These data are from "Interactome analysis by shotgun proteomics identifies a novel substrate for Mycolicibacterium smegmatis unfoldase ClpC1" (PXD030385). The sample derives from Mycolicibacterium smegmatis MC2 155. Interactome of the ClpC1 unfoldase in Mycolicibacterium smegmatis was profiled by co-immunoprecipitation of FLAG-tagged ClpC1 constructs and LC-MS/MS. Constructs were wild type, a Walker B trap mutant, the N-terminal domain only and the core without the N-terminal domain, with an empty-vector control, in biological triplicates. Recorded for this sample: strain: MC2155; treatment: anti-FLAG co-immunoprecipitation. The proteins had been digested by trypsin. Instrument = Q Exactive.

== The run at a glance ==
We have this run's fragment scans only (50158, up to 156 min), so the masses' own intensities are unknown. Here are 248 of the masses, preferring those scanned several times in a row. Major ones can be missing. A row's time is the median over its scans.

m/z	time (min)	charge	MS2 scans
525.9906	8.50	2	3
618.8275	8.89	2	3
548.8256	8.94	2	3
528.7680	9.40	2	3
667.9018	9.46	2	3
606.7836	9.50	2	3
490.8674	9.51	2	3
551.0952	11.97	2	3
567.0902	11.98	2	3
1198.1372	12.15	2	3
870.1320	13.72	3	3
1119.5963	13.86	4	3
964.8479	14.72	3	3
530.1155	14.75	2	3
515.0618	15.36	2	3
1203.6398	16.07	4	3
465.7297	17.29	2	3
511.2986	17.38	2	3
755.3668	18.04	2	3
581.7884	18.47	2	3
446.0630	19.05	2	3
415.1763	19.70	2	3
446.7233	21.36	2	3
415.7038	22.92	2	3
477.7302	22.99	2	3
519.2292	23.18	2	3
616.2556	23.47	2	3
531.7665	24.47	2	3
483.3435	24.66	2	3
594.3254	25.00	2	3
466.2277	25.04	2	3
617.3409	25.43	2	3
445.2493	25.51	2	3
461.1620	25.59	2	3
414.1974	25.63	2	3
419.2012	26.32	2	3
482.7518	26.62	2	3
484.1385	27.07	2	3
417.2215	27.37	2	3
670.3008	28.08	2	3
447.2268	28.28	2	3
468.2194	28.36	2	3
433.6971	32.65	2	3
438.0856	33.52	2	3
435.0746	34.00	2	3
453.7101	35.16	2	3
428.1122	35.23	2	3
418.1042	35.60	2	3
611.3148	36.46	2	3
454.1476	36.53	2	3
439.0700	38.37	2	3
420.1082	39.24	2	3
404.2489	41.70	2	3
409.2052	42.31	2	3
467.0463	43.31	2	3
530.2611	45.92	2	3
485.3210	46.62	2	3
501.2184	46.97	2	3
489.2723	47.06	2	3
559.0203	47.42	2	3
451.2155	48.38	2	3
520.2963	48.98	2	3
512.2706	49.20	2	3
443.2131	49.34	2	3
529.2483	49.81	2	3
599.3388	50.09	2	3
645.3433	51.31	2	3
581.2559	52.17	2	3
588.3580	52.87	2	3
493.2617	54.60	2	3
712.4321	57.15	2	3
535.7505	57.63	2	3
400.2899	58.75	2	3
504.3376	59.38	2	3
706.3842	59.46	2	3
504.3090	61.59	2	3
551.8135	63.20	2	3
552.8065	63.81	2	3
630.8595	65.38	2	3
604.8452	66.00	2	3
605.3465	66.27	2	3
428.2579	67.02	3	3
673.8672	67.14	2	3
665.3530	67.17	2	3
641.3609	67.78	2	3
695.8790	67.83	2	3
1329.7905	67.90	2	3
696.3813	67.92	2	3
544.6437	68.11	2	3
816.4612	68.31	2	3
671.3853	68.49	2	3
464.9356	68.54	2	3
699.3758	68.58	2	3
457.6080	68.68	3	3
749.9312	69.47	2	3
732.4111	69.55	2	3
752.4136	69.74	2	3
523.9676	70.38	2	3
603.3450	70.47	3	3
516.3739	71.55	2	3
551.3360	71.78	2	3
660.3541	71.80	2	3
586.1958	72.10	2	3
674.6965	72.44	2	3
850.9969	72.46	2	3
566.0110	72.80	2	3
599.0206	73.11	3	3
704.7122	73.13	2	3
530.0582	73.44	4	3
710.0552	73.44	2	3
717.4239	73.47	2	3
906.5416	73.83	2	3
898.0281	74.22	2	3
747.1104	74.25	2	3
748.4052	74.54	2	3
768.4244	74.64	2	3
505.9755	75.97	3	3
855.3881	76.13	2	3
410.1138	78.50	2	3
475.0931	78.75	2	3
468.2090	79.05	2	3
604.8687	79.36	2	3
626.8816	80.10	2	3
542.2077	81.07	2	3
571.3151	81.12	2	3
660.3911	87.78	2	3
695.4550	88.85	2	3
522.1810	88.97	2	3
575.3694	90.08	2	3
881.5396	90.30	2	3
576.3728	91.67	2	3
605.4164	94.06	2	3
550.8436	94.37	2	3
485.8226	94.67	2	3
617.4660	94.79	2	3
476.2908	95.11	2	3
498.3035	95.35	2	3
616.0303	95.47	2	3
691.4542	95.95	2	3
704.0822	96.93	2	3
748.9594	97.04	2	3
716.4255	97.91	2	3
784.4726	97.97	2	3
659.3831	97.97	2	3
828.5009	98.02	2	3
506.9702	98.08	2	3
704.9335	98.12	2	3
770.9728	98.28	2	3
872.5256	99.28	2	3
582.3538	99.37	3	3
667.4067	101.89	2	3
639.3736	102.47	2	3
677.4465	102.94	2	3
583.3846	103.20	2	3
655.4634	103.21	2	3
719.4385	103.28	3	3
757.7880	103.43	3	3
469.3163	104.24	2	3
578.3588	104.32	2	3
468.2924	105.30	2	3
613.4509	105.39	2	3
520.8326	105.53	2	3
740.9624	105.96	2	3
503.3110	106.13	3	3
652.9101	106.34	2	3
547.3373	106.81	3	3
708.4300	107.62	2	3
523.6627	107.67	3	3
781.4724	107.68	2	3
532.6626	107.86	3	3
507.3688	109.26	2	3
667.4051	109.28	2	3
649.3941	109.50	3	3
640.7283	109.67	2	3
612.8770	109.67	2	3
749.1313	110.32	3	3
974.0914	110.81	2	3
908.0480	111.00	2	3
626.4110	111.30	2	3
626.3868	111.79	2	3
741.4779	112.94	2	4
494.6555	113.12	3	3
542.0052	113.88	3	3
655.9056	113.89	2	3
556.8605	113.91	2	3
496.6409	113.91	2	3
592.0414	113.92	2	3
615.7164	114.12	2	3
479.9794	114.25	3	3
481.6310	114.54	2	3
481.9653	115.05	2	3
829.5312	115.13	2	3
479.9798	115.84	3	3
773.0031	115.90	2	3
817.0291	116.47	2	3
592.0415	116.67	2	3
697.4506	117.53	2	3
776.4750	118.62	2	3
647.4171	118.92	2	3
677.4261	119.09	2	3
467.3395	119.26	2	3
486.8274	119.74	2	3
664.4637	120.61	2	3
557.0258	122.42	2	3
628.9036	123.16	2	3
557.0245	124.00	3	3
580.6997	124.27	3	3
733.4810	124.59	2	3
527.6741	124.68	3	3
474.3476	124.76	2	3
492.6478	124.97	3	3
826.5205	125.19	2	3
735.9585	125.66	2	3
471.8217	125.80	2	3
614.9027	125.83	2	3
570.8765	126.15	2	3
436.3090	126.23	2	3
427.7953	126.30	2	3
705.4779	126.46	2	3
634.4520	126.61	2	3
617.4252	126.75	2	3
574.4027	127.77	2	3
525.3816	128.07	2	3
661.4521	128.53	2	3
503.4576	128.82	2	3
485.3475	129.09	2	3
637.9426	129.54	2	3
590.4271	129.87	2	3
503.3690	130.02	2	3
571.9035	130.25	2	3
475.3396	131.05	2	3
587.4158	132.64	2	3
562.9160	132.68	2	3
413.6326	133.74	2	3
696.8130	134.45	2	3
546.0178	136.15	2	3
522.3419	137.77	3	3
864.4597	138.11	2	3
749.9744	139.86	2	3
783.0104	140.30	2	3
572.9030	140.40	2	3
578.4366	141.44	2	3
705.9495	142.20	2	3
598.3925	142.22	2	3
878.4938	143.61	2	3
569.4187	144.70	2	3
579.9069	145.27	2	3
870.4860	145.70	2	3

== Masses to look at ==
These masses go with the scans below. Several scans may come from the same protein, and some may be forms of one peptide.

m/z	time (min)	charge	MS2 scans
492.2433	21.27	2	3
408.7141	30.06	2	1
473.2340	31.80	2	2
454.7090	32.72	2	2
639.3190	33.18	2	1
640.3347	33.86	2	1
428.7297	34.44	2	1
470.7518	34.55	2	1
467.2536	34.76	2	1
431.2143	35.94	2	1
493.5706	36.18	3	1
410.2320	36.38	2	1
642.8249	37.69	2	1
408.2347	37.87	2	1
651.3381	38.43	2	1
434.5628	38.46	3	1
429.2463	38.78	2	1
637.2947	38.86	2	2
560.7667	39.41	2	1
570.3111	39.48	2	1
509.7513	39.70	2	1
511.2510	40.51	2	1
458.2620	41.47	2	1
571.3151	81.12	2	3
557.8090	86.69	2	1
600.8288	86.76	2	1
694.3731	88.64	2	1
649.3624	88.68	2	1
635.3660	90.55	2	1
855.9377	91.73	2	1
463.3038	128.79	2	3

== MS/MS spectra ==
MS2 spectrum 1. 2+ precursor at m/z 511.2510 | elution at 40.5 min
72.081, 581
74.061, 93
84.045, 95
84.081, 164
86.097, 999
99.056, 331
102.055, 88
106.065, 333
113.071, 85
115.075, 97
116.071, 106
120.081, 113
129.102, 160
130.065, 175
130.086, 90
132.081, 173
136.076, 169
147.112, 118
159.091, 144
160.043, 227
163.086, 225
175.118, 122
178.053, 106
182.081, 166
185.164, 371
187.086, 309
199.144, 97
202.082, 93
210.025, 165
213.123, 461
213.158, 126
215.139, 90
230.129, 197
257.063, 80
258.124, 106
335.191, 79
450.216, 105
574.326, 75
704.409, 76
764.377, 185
Rank 1: AWSNIDTSK [favoured, 70%]
What each peak is: 74.061 (imm T) | 84.081 (imm K-NH3) | 86.097 (imm L/I) | 129.102 (y1-H2O+) | 130.086 (y1-NH3+) | 147.112 (y1+) | 159.091 (imm W) | 230.129 (a2+) | 258.124 (b2+) | 335.191 (y3+) | 450.216 (y4+) | 764.377 (y7+)

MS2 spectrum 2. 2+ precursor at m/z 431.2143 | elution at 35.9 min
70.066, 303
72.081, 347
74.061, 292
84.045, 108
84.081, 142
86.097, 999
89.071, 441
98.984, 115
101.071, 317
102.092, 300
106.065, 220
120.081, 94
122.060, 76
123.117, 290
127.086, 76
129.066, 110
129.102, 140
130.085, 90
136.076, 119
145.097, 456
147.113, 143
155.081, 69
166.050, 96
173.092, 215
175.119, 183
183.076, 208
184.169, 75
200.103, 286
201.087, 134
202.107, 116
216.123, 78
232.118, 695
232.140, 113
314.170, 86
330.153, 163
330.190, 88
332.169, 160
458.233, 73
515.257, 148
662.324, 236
Rank 1: AQFGPEGR [secure, 98%]
What each peak is: 70.066 (imm P) | 84.045 (imm E-H2O) | 101.071 (imm Q) | 120.081 (imm F) | 175.119 (y1+) | 183.076 (b2-NH3+) | 200.103 (b2+) | 232.140 (y2+) | 458.233 (y4+) | 515.257 (y5+) | 662.324 (y6+)

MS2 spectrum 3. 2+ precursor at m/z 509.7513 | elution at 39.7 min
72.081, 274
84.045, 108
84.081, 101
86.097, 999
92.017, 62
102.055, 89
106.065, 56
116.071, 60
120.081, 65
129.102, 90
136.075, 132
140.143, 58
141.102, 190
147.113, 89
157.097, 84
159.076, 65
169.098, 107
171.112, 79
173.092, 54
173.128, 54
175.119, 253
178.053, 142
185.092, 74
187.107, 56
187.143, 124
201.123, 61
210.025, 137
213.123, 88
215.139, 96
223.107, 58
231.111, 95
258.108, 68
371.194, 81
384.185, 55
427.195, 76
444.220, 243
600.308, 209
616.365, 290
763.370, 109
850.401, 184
Rank 1: APSYGVPGDR [secure, 99%]
What each peak is: 72.081 (imm V) | 136.075 (imm Y) | 141.102 (a2+) | 169.098 (b2+) | 175.119 (y1+) | 427.195 (y4-NH3+) | 444.220 (y4+) | 600.308 (y6+) | 763.370 (y7+) | 850.401 (y8+)

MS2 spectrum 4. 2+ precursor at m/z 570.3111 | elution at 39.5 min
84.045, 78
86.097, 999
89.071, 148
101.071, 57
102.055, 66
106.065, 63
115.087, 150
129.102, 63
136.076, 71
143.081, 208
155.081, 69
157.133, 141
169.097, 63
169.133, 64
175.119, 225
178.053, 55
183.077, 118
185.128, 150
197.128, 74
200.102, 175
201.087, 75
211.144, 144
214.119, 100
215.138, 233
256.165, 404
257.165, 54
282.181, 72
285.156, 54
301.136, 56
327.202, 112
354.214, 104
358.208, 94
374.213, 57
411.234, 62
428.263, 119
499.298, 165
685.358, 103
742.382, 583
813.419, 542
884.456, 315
Rank 1: AALAAGGEAGPVR [secure, 99%]
What each peak is: 84.045 (imm E-H2O) | 86.097 (imm L/I) | 102.055 (imm E) | 115.087 (a2+) | 143.081 (b2+) | 155.081 (internal GP) | 157.133 (internal AL-CO) | 169.133 (internal PV-CO) | 175.119 (y1+) | 183.077 (internal EA-H2O) | 185.128 (internal AL) | 197.128 (internal PV) | 200.102 (internal AAG) | 201.087 (internal EA) | 256.165 (b3+) | 327.202 (b4+) | 354.214 (y3-NH3+) | 411.234 (y4-NH3+) | 428.263 (y4+) | 499.298 (y5+) | 685.358 (y7+) | 742.382 (y8+) | 813.419 (y9+) | 884.456 (y10+)

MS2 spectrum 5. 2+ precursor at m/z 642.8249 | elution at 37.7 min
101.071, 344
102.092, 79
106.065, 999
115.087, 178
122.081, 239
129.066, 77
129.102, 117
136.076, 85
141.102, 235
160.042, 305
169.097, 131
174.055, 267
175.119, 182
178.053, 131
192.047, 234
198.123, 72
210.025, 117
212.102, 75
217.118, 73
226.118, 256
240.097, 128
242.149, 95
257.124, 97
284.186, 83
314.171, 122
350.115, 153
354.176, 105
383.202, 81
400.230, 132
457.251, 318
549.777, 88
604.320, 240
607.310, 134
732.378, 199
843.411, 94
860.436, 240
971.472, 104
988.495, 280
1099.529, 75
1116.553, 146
Rank 1: APQQQQFGPGAR [secure, 99%]
What each peak is: 101.071 (imm Q) | 141.102 (a2+) | 169.097 (b2+) | 175.119 (y1+) | 212.102 (internal GPG) | 226.118 (internal PGA) | 354.176 (internal PQQ) | 383.202 (y4-NH3+) | 400.230 (y4+) | 457.251 (y5+) | 604.320 (y6+) | 607.310 (y11++) | 732.378 (y7+) | 843.411 (y8-NH3+) | 860.436 (y8+) | 971.472 (y9-NH3+) | 988.495 (y9+) | 1099.529 (y10-NH3+) | 1116.553 (y10+)

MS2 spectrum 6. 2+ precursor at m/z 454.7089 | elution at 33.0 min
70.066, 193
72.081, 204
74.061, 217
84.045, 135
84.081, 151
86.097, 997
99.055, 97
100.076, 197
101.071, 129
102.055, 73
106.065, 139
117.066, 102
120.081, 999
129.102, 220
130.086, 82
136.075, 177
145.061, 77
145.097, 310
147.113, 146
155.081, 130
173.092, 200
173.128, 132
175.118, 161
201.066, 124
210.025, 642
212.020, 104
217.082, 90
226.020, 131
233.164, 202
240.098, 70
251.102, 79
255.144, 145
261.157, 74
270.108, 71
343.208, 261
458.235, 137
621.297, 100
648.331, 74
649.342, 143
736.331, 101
Rank 1: ATDYDAPR [secure, 99%]
What each peak is: 70.066 (imm P) | 74.061 (imm T) | 136.075 (imm Y) | 145.097 (a2+) | 155.081 (b2-H2O+) | 173.092 (b2+) | 175.118 (y1+) | 255.144 (y2-NH3+) | 270.108 (b3-H2O+) | 343.208 (y3+) | 458.235 (y4+) | 621.297 (y5+) | 736.331 (y6+)

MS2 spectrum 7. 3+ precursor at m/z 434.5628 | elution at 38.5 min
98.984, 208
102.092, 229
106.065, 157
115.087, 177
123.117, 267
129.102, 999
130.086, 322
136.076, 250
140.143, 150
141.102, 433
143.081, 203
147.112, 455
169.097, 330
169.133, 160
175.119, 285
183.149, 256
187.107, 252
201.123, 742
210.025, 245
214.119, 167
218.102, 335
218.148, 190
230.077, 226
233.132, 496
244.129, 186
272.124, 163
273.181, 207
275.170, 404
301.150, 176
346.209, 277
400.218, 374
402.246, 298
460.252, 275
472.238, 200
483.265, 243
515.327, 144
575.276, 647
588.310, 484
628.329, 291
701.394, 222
Rank 1: DIKDVGVDNAGAK [secure, 99%]
What each peak is: 129.102 (y1-H2O+) | 130.086 (y1-NH3+) | 147.112 (y1+) | 201.123 (a2+) | 218.148 (y2+) | 272.124 (internal DVG) | 275.170 (y3+) | 346.209 (y4+) | 400.218 (internal KDVG) | 460.252 (y5+) | 472.238 (b4+) | 575.276 (y6+) | 628.329 (b6+)

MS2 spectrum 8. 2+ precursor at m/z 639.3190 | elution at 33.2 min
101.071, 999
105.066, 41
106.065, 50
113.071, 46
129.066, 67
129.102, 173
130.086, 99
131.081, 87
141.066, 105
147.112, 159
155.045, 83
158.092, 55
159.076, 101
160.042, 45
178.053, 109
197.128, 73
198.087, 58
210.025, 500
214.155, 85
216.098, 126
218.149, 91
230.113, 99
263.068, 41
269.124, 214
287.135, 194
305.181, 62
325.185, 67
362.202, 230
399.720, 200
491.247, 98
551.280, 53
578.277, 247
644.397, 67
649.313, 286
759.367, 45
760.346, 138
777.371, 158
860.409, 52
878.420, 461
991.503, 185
Rank 1: ASQLTQASEGSAK [secure, 99%]
What each peak is: 101.071 (imm Q) | 129.102 (y1-H2O+) | 130.086 (y1-NH3+) | 131.081 (a2+) | 141.066 (b2-H2O+) | 147.112 (y1+) | 159.076 (b2+) | 198.087 (internal SQ-H2O) | 216.098 (internal SQ) | 218.149 (y2+) | 230.113 (internal TQ) | 269.124 (b3-H2O+) | 287.135 (b3+) | 305.181 (y3+) | 362.202 (y4+) | 491.247 (y5+) | 551.280 (y11-H2O++) | 578.277 (y6+) | 649.313 (y7+) | 759.367 (y8-H2O+) | 760.346 (y8-NH3+) | 777.371 (y8+) | 860.409 (y9-H2O+) | 878.420 (y9+) | 991.503 (y10+)

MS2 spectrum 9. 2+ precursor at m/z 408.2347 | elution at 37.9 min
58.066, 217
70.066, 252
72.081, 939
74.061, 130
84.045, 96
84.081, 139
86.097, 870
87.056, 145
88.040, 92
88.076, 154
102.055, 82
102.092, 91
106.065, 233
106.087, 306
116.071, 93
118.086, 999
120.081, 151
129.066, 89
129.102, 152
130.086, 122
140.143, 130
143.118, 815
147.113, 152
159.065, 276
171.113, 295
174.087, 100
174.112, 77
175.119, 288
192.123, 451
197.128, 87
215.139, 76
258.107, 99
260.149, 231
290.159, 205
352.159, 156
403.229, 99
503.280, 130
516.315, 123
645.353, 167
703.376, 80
Rank 1: AVEIVER [probable, 90%]
What each peak is: 72.081 (imm V) | 84.045 (imm E-H2O) | 86.097 (imm L/I) | 102.055 (imm E) | 143.118 (a2+) | 171.113 (b2+) | 175.119 (y1+) | 403.229 (y3+) | 516.315 (y4+) | 645.353 (y5+)

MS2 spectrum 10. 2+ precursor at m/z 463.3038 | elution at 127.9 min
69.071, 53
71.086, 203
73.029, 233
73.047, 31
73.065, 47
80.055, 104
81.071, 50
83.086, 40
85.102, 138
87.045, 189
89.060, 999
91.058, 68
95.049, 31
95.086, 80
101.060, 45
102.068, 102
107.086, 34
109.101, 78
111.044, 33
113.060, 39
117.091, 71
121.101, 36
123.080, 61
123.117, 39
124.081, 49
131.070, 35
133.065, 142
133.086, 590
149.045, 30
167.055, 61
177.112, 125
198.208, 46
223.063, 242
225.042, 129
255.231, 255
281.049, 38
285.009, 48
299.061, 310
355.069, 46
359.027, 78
Rank 1: unknown

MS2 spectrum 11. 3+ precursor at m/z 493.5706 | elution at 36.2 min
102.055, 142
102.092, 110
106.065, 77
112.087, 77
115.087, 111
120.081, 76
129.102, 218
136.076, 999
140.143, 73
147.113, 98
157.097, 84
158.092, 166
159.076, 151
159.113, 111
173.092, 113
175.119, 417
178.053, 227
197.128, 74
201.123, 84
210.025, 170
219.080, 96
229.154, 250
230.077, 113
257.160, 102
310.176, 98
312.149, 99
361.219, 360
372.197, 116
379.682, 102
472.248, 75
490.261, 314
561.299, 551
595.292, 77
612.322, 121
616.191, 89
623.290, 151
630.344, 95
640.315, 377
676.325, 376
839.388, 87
Rank 1: GGTRGPNYDAESVR [secure, 99%]
What each peak is: 102.055 (imm E) | 112.087 (imm R-NH3) | 136.076 (imm Y) | 158.092 (y1-NH3+) | 159.076 (internal GT) | 175.119 (y1+) | 257.160 (y2-NH3+) | 312.149 (b7-NH3++) | 361.219 (y3+) | 372.197 (b4+) | 472.248 (y4-H2O+) | 490.261 (y4+) | 561.299 (y5+) | 612.322 (a7+) | 623.290 (b7-NH3+) | 640.315 (b7+) | 676.325 (y6+) | 839.388 (y7+)

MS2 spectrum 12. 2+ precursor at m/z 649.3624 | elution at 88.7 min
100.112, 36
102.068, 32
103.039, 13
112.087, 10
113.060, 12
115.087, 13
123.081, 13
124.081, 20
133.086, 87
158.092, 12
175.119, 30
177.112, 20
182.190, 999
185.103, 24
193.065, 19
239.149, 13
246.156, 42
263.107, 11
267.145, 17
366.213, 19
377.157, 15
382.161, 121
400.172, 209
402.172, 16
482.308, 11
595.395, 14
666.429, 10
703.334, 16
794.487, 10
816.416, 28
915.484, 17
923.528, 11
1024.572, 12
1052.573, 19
Rank 1: [+27.9949]-RVVVLAQEEAR [outside chance, 35%]
What each peak is: 112.087 (imm R-NH3) | 158.092 (y1-NH3+) | 175.119 (y1+) | 185.103 (b1+) | 246.156 (y2+) | 267.145 (b2-NH3+) | 366.213 (b3-NH3+) | 482.308 (b4+) | 595.395 (b5+) | 666.429 (b6+) | 703.334 (y6+) | 794.487 (b7+) | 816.416 (y7+) | 915.484 (y8+) | 923.528 (b8+) | 1024.572 (a9+) | 1052.573 (b9+)

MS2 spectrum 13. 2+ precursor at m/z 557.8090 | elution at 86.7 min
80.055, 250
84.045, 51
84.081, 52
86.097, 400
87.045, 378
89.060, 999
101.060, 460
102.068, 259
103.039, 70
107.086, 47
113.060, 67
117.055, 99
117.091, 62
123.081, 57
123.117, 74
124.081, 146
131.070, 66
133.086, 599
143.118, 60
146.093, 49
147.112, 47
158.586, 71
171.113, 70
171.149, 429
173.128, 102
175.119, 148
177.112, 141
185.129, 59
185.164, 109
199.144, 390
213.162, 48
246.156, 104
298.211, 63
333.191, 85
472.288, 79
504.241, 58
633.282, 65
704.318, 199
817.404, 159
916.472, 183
Rank 1: VVVLAQ[+0.9840]EEAR [secure, 99%]
What each peak is: 84.045 (imm E-H2O) | 86.097 (imm L/I) | 171.149 (a2+) | 175.119 (y1+) | 199.144 (b2+) | 246.156 (y2+) | 298.211 (b3+) | 504.241 (y4+) | 633.282 (y5+) | 704.318 (y6+) | 817.404 (y7+) | 916.472 (y8+)

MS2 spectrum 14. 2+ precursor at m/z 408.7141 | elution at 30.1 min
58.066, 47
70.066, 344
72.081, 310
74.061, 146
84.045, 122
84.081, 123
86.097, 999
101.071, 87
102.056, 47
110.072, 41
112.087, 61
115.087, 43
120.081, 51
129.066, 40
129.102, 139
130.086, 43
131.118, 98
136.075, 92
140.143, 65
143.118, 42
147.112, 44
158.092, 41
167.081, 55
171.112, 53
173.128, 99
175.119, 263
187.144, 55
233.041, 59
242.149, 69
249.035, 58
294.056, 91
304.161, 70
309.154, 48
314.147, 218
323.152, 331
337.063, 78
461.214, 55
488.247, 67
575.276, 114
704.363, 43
Rank 1: IQSPTDR [uncertain, 50%]
What each peak is: 70.066 (imm P) | 74.061 (imm T) | 84.045 (imm Q-NH3) | 86.097 (imm L/I) | 101.071 (imm Q) | 112.087 (imm R-NH3) | 158.092 (y1-NH3+) | 175.119 (y1+) | 242.149 (b2+) | 488.247 (y4+) | 575.276 (y5+)

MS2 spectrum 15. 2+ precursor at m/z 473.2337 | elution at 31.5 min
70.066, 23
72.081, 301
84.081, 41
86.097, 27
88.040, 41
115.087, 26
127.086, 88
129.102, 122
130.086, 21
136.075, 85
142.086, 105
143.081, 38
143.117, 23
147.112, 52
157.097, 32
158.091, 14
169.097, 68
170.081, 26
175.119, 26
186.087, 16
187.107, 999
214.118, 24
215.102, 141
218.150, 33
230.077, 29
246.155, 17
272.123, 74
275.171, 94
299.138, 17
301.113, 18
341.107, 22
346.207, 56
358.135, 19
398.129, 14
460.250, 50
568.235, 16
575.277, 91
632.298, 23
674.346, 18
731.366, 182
Against scan 7, the neutral mass is about 356.21 Da lighter. Shared peaks include scan 7's y1+, y2+, y3+, y4+, y5+ and y6+. Shifted by that mass: scan 7's b6+ to 272.123 (b3+ here).
Rank 1: DVGVDNAGAK [secure, 99%]
What each peak is: 72.081 (imm V) | 84.081 (imm K-NH3) | 88.040 (a1+) | 129.102 (y1-H2O+) | 130.086 (y1-NH3+) | 147.112 (y1+) | 157.097 (internal VG) | 158.091 (internal NA-CO) | 186.087 (internal NA) | 187.107 (a2+) | 215.102 (b2+) | 218.150 (y2+) | 230.077 (internal DN) | 272.123 (b3+) | 275.171 (y3+) | 301.113 (internal DNA) | 346.207 (y4+) | 358.135 (internal DNAG) | 460.250 (y5+) | 575.277 (y6+) | 674.346 (y7+) | 731.366 (y8+)

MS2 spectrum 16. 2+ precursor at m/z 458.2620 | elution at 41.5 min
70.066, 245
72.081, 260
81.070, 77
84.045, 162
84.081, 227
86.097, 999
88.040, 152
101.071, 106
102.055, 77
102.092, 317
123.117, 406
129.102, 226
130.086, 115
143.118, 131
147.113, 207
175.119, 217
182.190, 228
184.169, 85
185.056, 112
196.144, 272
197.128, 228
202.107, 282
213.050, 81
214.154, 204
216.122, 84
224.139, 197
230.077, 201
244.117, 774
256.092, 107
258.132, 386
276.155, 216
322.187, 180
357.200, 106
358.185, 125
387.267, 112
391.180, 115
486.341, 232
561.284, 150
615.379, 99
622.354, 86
Rank 1: QLIAVDEK [secure, 98%]
What each peak is: 72.081 (imm V) | 84.045 (imm E-H2O) | 84.081 (imm K-NH3) | 86.097 (imm L/I) | 88.040 (imm D) | 101.071 (a1+) | 102.055 (imm E) | 129.102 (y1-H2O+) | 130.086 (y1-NH3+) | 147.113 (y1+) | 214.154 (a2+) | 224.139 (b2-H2O+) | 276.155 (y2+) | 391.180 (y3+) | 561.284 (y5+) | 622.354 (b6-H2O+)

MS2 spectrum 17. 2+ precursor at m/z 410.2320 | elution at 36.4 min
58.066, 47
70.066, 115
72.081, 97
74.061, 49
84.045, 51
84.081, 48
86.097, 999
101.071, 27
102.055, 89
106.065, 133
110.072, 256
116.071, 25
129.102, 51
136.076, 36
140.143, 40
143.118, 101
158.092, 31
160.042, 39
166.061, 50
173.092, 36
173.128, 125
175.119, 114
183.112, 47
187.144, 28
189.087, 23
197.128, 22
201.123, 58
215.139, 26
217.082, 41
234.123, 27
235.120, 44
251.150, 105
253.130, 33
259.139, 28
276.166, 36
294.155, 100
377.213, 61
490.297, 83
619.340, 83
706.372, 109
Rank 1: LSELTTR [secure, 99%]
What each peak is: 74.061 (imm T) | 84.045 (imm E-H2O) | 86.097 (imm L/I) | 102.055 (imm E) | 158.092 (y1-NH3+) | 173.128 (a2+) | 175.119 (y1+) | 183.112 (b2-H2O+) | 187.144 (internal LT-CO) | 189.087 (internal SE-CO) | 197.128 (internal LT-H2O) | 201.123 (b2+) | 215.139 (internal LT) | 217.082 (internal SE) | 259.139 (y2-NH3+) | 276.166 (y2+) | 377.213 (y3+) | 490.297 (y4+) | 619.340 (y5+) | 706.372 (y6+)

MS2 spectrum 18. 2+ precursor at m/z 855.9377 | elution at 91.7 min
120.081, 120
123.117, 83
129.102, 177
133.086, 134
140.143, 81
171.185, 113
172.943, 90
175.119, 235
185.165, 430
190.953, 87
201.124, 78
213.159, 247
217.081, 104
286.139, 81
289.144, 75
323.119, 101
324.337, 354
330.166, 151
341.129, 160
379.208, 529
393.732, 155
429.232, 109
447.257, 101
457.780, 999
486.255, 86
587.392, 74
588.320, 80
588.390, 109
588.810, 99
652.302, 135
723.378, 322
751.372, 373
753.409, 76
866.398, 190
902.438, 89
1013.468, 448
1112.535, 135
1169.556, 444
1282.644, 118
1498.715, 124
Rank 1: VITDLGVFDVTGDGFR [secure, 99%]
What each peak is: 120.081 (imm F) | 175.119 (y1+) | 185.165 (a2+) | 201.124 (internal VT) | 213.159 (b2+) | 217.081 (internal TD) | 286.139 (internal DLG) | 330.166 (internal ITD) | 379.208 (y3+) | 429.232 (b4+) | 652.302 (y6+) | 751.372 (y7+) | 866.398 (y8+) | 1013.468 (y9+) | 1112.535 (y10+) | 1169.556 (y11+) | 1282.644 (y12+) | 1498.715 (y14+)

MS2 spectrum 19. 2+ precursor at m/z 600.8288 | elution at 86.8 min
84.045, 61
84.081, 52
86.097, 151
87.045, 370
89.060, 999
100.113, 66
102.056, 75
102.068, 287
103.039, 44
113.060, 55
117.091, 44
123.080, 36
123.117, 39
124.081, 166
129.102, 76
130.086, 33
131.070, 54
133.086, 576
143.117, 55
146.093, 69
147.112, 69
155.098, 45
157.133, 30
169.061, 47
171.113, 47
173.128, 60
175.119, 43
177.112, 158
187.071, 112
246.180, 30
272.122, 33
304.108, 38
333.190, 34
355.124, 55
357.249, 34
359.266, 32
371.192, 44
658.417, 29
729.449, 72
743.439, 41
Rank 1: EGEGVAAQ[+0.9840]VLVK [probable, 85%]
What each peak is: 84.045 (imm E-H2O) | 84.081 (imm K-NH3) | 86.097 (imm L/I) | 102.056 (a1+) | 129.102 (y1-H2O+) | 130.086 (y1-NH3+) | 147.112 (y1+) | 169.061 (b2-H2O+) | 187.071 (b2+) | 246.180 (y2+) | 355.124 (b4-H2O+) | 359.266 (y3+) | 658.417 (y6+) | 729.449 (y7+)

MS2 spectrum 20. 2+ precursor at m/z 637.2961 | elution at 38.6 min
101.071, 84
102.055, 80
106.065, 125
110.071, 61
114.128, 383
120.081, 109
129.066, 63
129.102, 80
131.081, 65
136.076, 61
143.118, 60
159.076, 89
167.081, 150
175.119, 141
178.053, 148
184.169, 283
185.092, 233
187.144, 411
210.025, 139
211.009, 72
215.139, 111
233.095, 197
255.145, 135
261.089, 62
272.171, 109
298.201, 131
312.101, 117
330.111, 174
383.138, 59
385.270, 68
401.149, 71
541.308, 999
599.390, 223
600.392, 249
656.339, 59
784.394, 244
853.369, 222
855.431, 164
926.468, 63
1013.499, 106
Rank 1: EMSAAGADPTAPR [secure, 99%]
What each peak is: 101.071 (internal AG-CO) | 102.055 (a1+) | 129.066 (internal AG) | 131.081 (internal SA-CO) | 159.076 (internal SA) | 175.119 (y1+) | 233.095 (a2+) | 255.145 (y2-NH3+) | 261.089 (b2+) | 272.171 (y2+) | 330.111 (b3-H2O+) | 401.149 (b4-H2O+) | 541.308 (y5+) | 656.339 (y6+) | 784.394 (y8+) | 855.431 (y9+) | 926.468 (y10+) | 1013.499 (y11+)

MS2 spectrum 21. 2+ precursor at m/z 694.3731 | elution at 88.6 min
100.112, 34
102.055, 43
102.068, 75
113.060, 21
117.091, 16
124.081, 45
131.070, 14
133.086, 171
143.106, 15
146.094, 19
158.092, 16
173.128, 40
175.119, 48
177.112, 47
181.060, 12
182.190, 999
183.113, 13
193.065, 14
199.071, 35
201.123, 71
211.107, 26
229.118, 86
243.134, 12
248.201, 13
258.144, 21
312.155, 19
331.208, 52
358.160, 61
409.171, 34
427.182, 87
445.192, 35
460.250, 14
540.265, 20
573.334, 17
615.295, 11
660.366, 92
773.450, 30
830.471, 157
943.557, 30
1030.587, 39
Rank 1: [+27.9949]-SLESLGISLEGVR [probable, 90%]
What each peak is: 102.055 (imm E) | 158.092 (y1-NH3+) | 175.119 (y1+) | 201.123 (a2+) | 211.107 (b2-H2O+) | 229.118 (b2+) | 258.144 (internal SLG) | 331.208 (y3+) | 358.160 (b3+) | 427.182 (b4-H2O+) | 445.192 (b4+) | 460.250 (y4+) | 540.265 (b5-H2O+) | 573.334 (y5+) | 615.295 (b6+) | 660.366 (y6+) | 773.450 (y7+) | 830.471 (y8+) | 943.557 (y9+) | 1030.587 (y10+)

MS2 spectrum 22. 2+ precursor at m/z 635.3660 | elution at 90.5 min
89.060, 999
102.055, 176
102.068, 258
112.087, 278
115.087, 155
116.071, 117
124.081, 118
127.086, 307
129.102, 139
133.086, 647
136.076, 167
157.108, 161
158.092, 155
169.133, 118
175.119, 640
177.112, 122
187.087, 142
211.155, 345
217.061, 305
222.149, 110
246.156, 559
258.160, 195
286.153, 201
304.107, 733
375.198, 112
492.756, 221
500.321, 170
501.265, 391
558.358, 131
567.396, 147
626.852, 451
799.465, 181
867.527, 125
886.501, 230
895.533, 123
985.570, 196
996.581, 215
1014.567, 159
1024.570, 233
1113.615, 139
Rank 1: RVVVLAQEEAR [secure, 99%]
What each peak is: 102.055 (imm E) | 112.087 (imm R-NH3) | 157.108 (y1-H2O+) | 158.092 (y1-NH3+) | 175.119 (y1+) | 246.156 (y2+) | 375.198 (y3+) | 567.396 (b5+) | 626.852 (prec-NH3++) | 895.533 (b8+) | 996.581 (a9+) | 1024.570 (b9+) | 1113.615 (y10+)

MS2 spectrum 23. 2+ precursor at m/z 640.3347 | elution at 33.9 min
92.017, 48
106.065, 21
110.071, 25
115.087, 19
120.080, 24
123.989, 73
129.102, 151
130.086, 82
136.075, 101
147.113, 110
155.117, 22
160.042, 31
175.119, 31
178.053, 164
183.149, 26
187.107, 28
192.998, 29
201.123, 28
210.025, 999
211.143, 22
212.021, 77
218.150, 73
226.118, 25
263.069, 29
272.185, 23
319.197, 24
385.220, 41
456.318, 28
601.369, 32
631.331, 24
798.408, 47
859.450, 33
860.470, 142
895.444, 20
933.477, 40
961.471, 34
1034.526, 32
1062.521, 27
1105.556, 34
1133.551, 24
Rank 1: VERPQTSYTAK [secure, 99%]
What each peak is: 129.102 (y1-H2O+) | 130.086 (y1-NH3+) | 136.075 (imm Y) | 147.113 (y1+) | 201.123 (a2+) | 218.150 (y2+) | 319.197 (y3+) | 385.220 (b3+) | 631.331 (prec-H2O++) | 798.408 (b7+) | 895.444 (y8+) | 933.477 (a8+) | 961.471 (b8+) | 1034.526 (y9-NH3+) | 1062.521 (b9+) | 1105.556 (a10+) | 1133.551 (b10+)

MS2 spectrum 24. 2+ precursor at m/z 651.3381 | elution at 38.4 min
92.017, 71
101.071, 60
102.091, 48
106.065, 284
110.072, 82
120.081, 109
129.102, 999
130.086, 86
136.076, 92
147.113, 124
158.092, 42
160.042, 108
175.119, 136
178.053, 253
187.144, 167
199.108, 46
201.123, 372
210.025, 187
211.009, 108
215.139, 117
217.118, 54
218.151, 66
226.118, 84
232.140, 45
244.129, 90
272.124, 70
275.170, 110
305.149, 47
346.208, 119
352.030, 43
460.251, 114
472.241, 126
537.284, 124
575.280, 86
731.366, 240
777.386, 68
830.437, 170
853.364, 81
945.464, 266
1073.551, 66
Same neutral mass as scan 7, at another charge and at about the same time. Shared peaks include scan 7's b4+, y1+, y2+, y3+, y4+, y5+ and y6+.
Rank 1: DIKDVGVDNAGAK [secure, 99%]
What each peak is: 129.102 (y1-H2O+) | 130.086 (y1-NH3+) | 147.113 (y1+) | 201.123 (a2+) | 218.151 (y2+) | 272.124 (internal DVG) | 275.170 (y3+) | 346.208 (y4+) | 460.251 (y5+) | 472.241 (b4+) | 537.284 (y11++) | 575.280 (y6+) | 731.366 (y8+) | 830.437 (y9+) | 945.464 (y10+) | 1073.551 (y11+)

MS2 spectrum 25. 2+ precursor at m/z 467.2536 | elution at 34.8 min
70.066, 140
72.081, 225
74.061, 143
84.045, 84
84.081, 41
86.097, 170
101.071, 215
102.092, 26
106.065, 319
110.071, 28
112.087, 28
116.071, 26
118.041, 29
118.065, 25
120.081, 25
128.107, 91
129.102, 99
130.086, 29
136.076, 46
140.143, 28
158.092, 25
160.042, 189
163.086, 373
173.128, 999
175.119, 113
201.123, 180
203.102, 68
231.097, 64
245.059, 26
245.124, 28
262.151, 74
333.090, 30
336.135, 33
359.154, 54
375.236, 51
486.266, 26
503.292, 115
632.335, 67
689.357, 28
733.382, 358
Rank 1: TVTEQISR [secure, 99%]
What each peak is: 72.081 (imm V) | 74.061 (a1+) | 84.045 (imm E-H2O) | 86.097 (imm L/I) | 101.071 (imm Q) | 112.087 (imm R-NH3) | 158.092 (y1-NH3+) | 173.128 (a2+) | 175.119 (y1+) | 201.123 (b2+) | 203.102 (internal TE-CO) | 231.097 (internal TE) | 245.124 (y2-NH3+) | 262.151 (y2+) | 359.154 (internal TEQ) | 375.236 (y3+) | 486.266 (y4-NH3+) | 503.292 (y4+) | 632.335 (y5+) | 733.382 (y6+)

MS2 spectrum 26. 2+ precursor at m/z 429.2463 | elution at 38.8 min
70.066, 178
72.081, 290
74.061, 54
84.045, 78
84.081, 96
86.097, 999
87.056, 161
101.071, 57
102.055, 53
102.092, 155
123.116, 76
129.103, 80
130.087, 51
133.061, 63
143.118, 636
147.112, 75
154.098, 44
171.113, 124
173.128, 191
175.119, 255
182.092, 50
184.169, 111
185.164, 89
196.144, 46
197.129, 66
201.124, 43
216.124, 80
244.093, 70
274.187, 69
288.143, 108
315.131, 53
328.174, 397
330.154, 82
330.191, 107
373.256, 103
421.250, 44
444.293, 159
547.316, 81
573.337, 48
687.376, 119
Rank 1: GLNEAVVR [secure, 99%]
What each peak is: 72.081 (imm V) | 84.045 (imm E-H2O) | 86.097 (imm L/I) | 87.056 (imm N) | 102.055 (imm E) | 143.118 (a2+) | 171.113 (b2+) | 175.119 (y1+) | 244.093 (internal NE) | 274.187 (y2+) | 315.131 (internal NEA) | 373.256 (y3+) | 444.293 (y4+) | 573.337 (y5+) | 687.376 (y6+)

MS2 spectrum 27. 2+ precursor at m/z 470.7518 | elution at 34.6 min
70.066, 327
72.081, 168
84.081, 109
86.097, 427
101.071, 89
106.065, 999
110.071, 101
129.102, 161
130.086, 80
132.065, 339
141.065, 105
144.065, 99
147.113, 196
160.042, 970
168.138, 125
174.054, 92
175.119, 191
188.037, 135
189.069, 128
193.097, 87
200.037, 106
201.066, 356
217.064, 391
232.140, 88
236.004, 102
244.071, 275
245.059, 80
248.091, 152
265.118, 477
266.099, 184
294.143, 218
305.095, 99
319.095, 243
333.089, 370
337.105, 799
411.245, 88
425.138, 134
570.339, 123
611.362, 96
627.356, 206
Rank 1: GGAGAGPLQGR [probable, 90%]
What each peak is: 70.066 (imm P) | 86.097 (imm L/I) | 101.071 (imm Q) | 175.119 (y1+) | 232.140 (y2+) | 570.339 (y5+) | 627.356 (y6+)

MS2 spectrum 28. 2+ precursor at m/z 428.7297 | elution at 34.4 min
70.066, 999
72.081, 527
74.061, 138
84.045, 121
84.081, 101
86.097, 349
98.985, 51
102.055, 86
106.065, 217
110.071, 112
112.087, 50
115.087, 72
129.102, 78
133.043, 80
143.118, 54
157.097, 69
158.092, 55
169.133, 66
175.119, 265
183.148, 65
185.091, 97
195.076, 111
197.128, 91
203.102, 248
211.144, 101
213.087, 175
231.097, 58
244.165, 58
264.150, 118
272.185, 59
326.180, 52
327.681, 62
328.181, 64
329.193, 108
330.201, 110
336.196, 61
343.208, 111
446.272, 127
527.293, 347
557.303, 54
Rank 1: ETVPSPAR [outside chance, 35%]
What each peak is: 70.066 (imm P) | 72.081 (imm V) | 74.061 (imm T) | 84.045 (imm E-H2O) | 102.055 (a1+) | 112.087 (imm R-NH3) | 157.097 (internal PS-CO) | 158.092 (y1-NH3+) | 169.133 (internal VP-CO) | 175.119 (y1+) | 185.091 (internal PS) | 197.128 (internal VP) | 203.102 (a2+) | 213.087 (b2-H2O+) | 231.097 (b2+) | 264.150 (y5++) | 326.180 (y3-NH3+) | 343.208 (y3+) | 527.293 (y5+)

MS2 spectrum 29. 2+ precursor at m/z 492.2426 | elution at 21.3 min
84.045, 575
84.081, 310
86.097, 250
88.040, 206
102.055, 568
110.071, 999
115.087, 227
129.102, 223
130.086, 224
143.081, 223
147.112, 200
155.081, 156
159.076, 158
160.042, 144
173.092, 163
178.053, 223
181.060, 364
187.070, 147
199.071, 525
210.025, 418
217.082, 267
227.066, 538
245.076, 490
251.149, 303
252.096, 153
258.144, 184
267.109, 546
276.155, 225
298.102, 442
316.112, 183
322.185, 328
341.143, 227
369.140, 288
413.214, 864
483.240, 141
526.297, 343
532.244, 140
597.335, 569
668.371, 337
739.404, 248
Rank 1: EDAAALHEK [secure, 99%]
What each peak is: 84.045 (imm E-H2O) | 84.081 (imm K-NH3) | 86.097 (imm L/I) | 88.040 (imm D) | 102.055 (a1+) | 110.071 (imm H) | 115.087 (internal AA-CO) | 129.102 (y1-H2O+) | 130.086 (y1-NH3+) | 143.081 (internal AA) | 147.112 (y1+) | 159.076 (internal DA-CO) | 187.070 (internal DA) | 217.082 (a2+) | 227.066 (b2-H2O+) | 245.076 (b2+) | 251.149 (internal LH) | 258.144 (y2-H2O+) | 267.109 (internal HE) | 276.155 (y2+) | 298.102 (b3-H2O+) | 316.112 (b3+) | 322.185 (internal ALH) | 369.140 (b4-H2O+) | 413.214 (y3+) | 483.240 (prec-H2O++) | 526.297 (y4+) | 597.335 (y5+) | 668.371 (y6+) | 739.404 (y7+)

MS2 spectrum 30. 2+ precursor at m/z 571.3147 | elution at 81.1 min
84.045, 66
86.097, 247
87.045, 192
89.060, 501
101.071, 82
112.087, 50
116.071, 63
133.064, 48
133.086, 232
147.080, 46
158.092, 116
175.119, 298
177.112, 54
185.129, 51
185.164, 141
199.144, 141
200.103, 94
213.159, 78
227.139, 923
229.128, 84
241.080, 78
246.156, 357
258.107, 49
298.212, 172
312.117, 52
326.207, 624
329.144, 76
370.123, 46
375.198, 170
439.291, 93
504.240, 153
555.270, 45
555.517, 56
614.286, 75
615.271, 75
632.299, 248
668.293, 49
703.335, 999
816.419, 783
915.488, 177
Against scan 13, the neutral mass is about 27.01 Da heavier. Recurring here: that scan's y1+, y2+ and y4+.
Rank 1: [+27.9949]-VVVLAQEEAR [probable, 90%]
What each peak is: 84.045 (imm E-H2O) | 86.097 (imm L/I) | 101.071 (imm Q) | 112.087 (imm R-NH3) | 158.092 (y1-NH3+) | 175.119 (y1+) | 185.129 (internal LA) | 185.164 (internal VL-CO) | 199.144 (a2+) | 200.103 (internal AQ) | 213.159 (internal VL) | 227.139 (b2+) | 229.128 (y2-NH3+) | 246.156 (y2+) | 258.107 (internal QE) | 298.212 (a3+) | 326.207 (b3+) | 329.144 (internal AQE) | 375.198 (y3+) | 439.291 (b4+) | 504.240 (y4+) | 614.286 (y5-H2O+) | 615.271 (y5-NH3+) | 632.299 (y5+) | 703.335 (y6+) | 816.419 (y7+) | 915.488 (y8+)

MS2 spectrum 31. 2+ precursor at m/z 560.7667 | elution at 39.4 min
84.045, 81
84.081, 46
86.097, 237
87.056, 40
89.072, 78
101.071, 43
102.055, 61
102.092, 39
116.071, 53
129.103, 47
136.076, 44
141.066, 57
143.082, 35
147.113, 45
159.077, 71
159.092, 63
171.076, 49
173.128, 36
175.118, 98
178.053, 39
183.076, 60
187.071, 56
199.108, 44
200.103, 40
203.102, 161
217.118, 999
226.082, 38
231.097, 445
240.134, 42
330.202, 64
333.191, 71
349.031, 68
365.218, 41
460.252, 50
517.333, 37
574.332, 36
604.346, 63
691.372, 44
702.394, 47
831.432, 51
Rank 1: GENESPAAFAK [probable, 90%]
What each peak is: 84.045 (imm E-H2O) | 84.081 (imm K-NH3) | 87.056 (imm N) | 102.055 (imm E) | 129.103 (y1-H2O+) | 147.113 (y1+) | 159.077 (a2+) | 187.071 (b2+) | 365.218 (y3+) | 604.346 (y6+) | 691.372 (y7+)

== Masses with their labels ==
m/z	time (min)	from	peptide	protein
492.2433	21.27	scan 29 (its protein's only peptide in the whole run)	EDAAALHEK	OsmC-like protein (A0QPX5) (rests on one peptide)
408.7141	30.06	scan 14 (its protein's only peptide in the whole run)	IQSPTDR (uncertain)	sdhB, if the peptide is right (rests on one peptide)
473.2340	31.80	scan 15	DVGVDNAGAK	malE
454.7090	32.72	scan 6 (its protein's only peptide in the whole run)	ATDYDAPR	dUTPase (A0QW06) (rests on one peptide)
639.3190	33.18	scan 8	ASQLTQASEGSAK	FeS assembly protein SufD (I7FLB0)
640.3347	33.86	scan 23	VERPQTSYTAK	MSMEG_5789
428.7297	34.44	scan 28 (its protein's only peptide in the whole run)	ETVPSPAR (only a guess)	Metal-binding protein, possibly nucleic-acid binding protein (A0QV19), if the peptide is right (rests on one peptide)
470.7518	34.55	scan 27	GGAGAGPLQGR	Uncharacterized protein (A0R095)
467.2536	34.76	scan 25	TVTEQISR	bfrB
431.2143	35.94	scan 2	AQFGPEGR	pheS
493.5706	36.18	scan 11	GGTRGPNYDAESVR	Phospho-2-dehydro-3-deoxyheptonate aldolase (I7G0N8)
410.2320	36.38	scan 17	LSELTTR	a variant or close relative of clpC1
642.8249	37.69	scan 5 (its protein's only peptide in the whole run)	APQQQQFGPGAR	CobQ/CobB/MinD/ParA nucleotide binding domain-containing protein (A0QNJ7) (rests on one peptide)
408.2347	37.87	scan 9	AVEIVER	TetR-family transcriptional regulator (I7FZQ1)
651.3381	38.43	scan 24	DIKDVGVDNAGAK	malE
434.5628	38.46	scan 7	DIKDVGVDNAGAK	malE
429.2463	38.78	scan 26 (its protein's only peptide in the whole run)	GLNEAVVR	sufB (rests on one peptide)
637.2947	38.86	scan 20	EMSAAGADPTAPR	bfrB
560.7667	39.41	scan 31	GENESPAAFAK	TetR-family transcriptional regulator (I7FZQ1)
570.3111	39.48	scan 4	AALAAGGEAGPVR	Fimbrial assembly protein FimA (A0QT18)
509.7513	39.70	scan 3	APSYGVPGDR	Fimbrial assembly protein FimA (A0QT18)
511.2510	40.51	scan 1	AWSNIDTSK (uncertain)	malE, if the peptide is right
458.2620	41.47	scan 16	QLIAVDEK	ilvE
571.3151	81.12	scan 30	[+27.9949]-VVVLAQEEAR	clpC1
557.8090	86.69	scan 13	VVVLAQ[+0.9840]EEAR	clpC1
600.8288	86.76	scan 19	EGEGVAAQ[+0.9840]VLVK	clpC1
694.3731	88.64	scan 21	[+27.9949]-SLESLGISLEGVR	clpC1
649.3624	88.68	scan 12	[+27.9949]-RVVVLAQEEAR (only a guess)	clpC1, if the peptide is right
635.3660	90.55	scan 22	RVVVLAQEEAR	clpC1
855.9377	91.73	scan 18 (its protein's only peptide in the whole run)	VITDLGVFDVTGDGFR	scoB (rests on one peptide)
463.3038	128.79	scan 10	no label	-

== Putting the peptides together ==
- Scans 3 and 4: 2 peptides of Fimbrial assembly protein FimA (MSMEG_1680, A0QT18). These scans cover residues 150-162 and 215-224 of its 224 residues.
- Scans 7, 15 and 24: 2 peptides of Maltose/maltodextrin-binding periplasmic protein (malE, P0AEX9, Escherichia coli). These scans cover residues 203-215 of its 396 residues. Scan 1 may belong here too.
- Scans 9 and 31: 2 peptides of TetR-family transcriptional regulator (MSMEI_0981, I7FZQ1). These scans cover residues 104-114 and 207-213 of its 225 residues.
- Scans 13, 17, 19, 21, 22 and 30: 5 peptides of ATP-dependent Clp protease ATP-binding subunit ClpC1 (clpC1, A0R574) or of its close relatives. Scan 12 may belong here too.
- Scans 20 and 25: 2 peptides of Ferritin BfrB (bfrB, A0R647). These scans cover residues 101-108 and 163-175 of its 181 residues.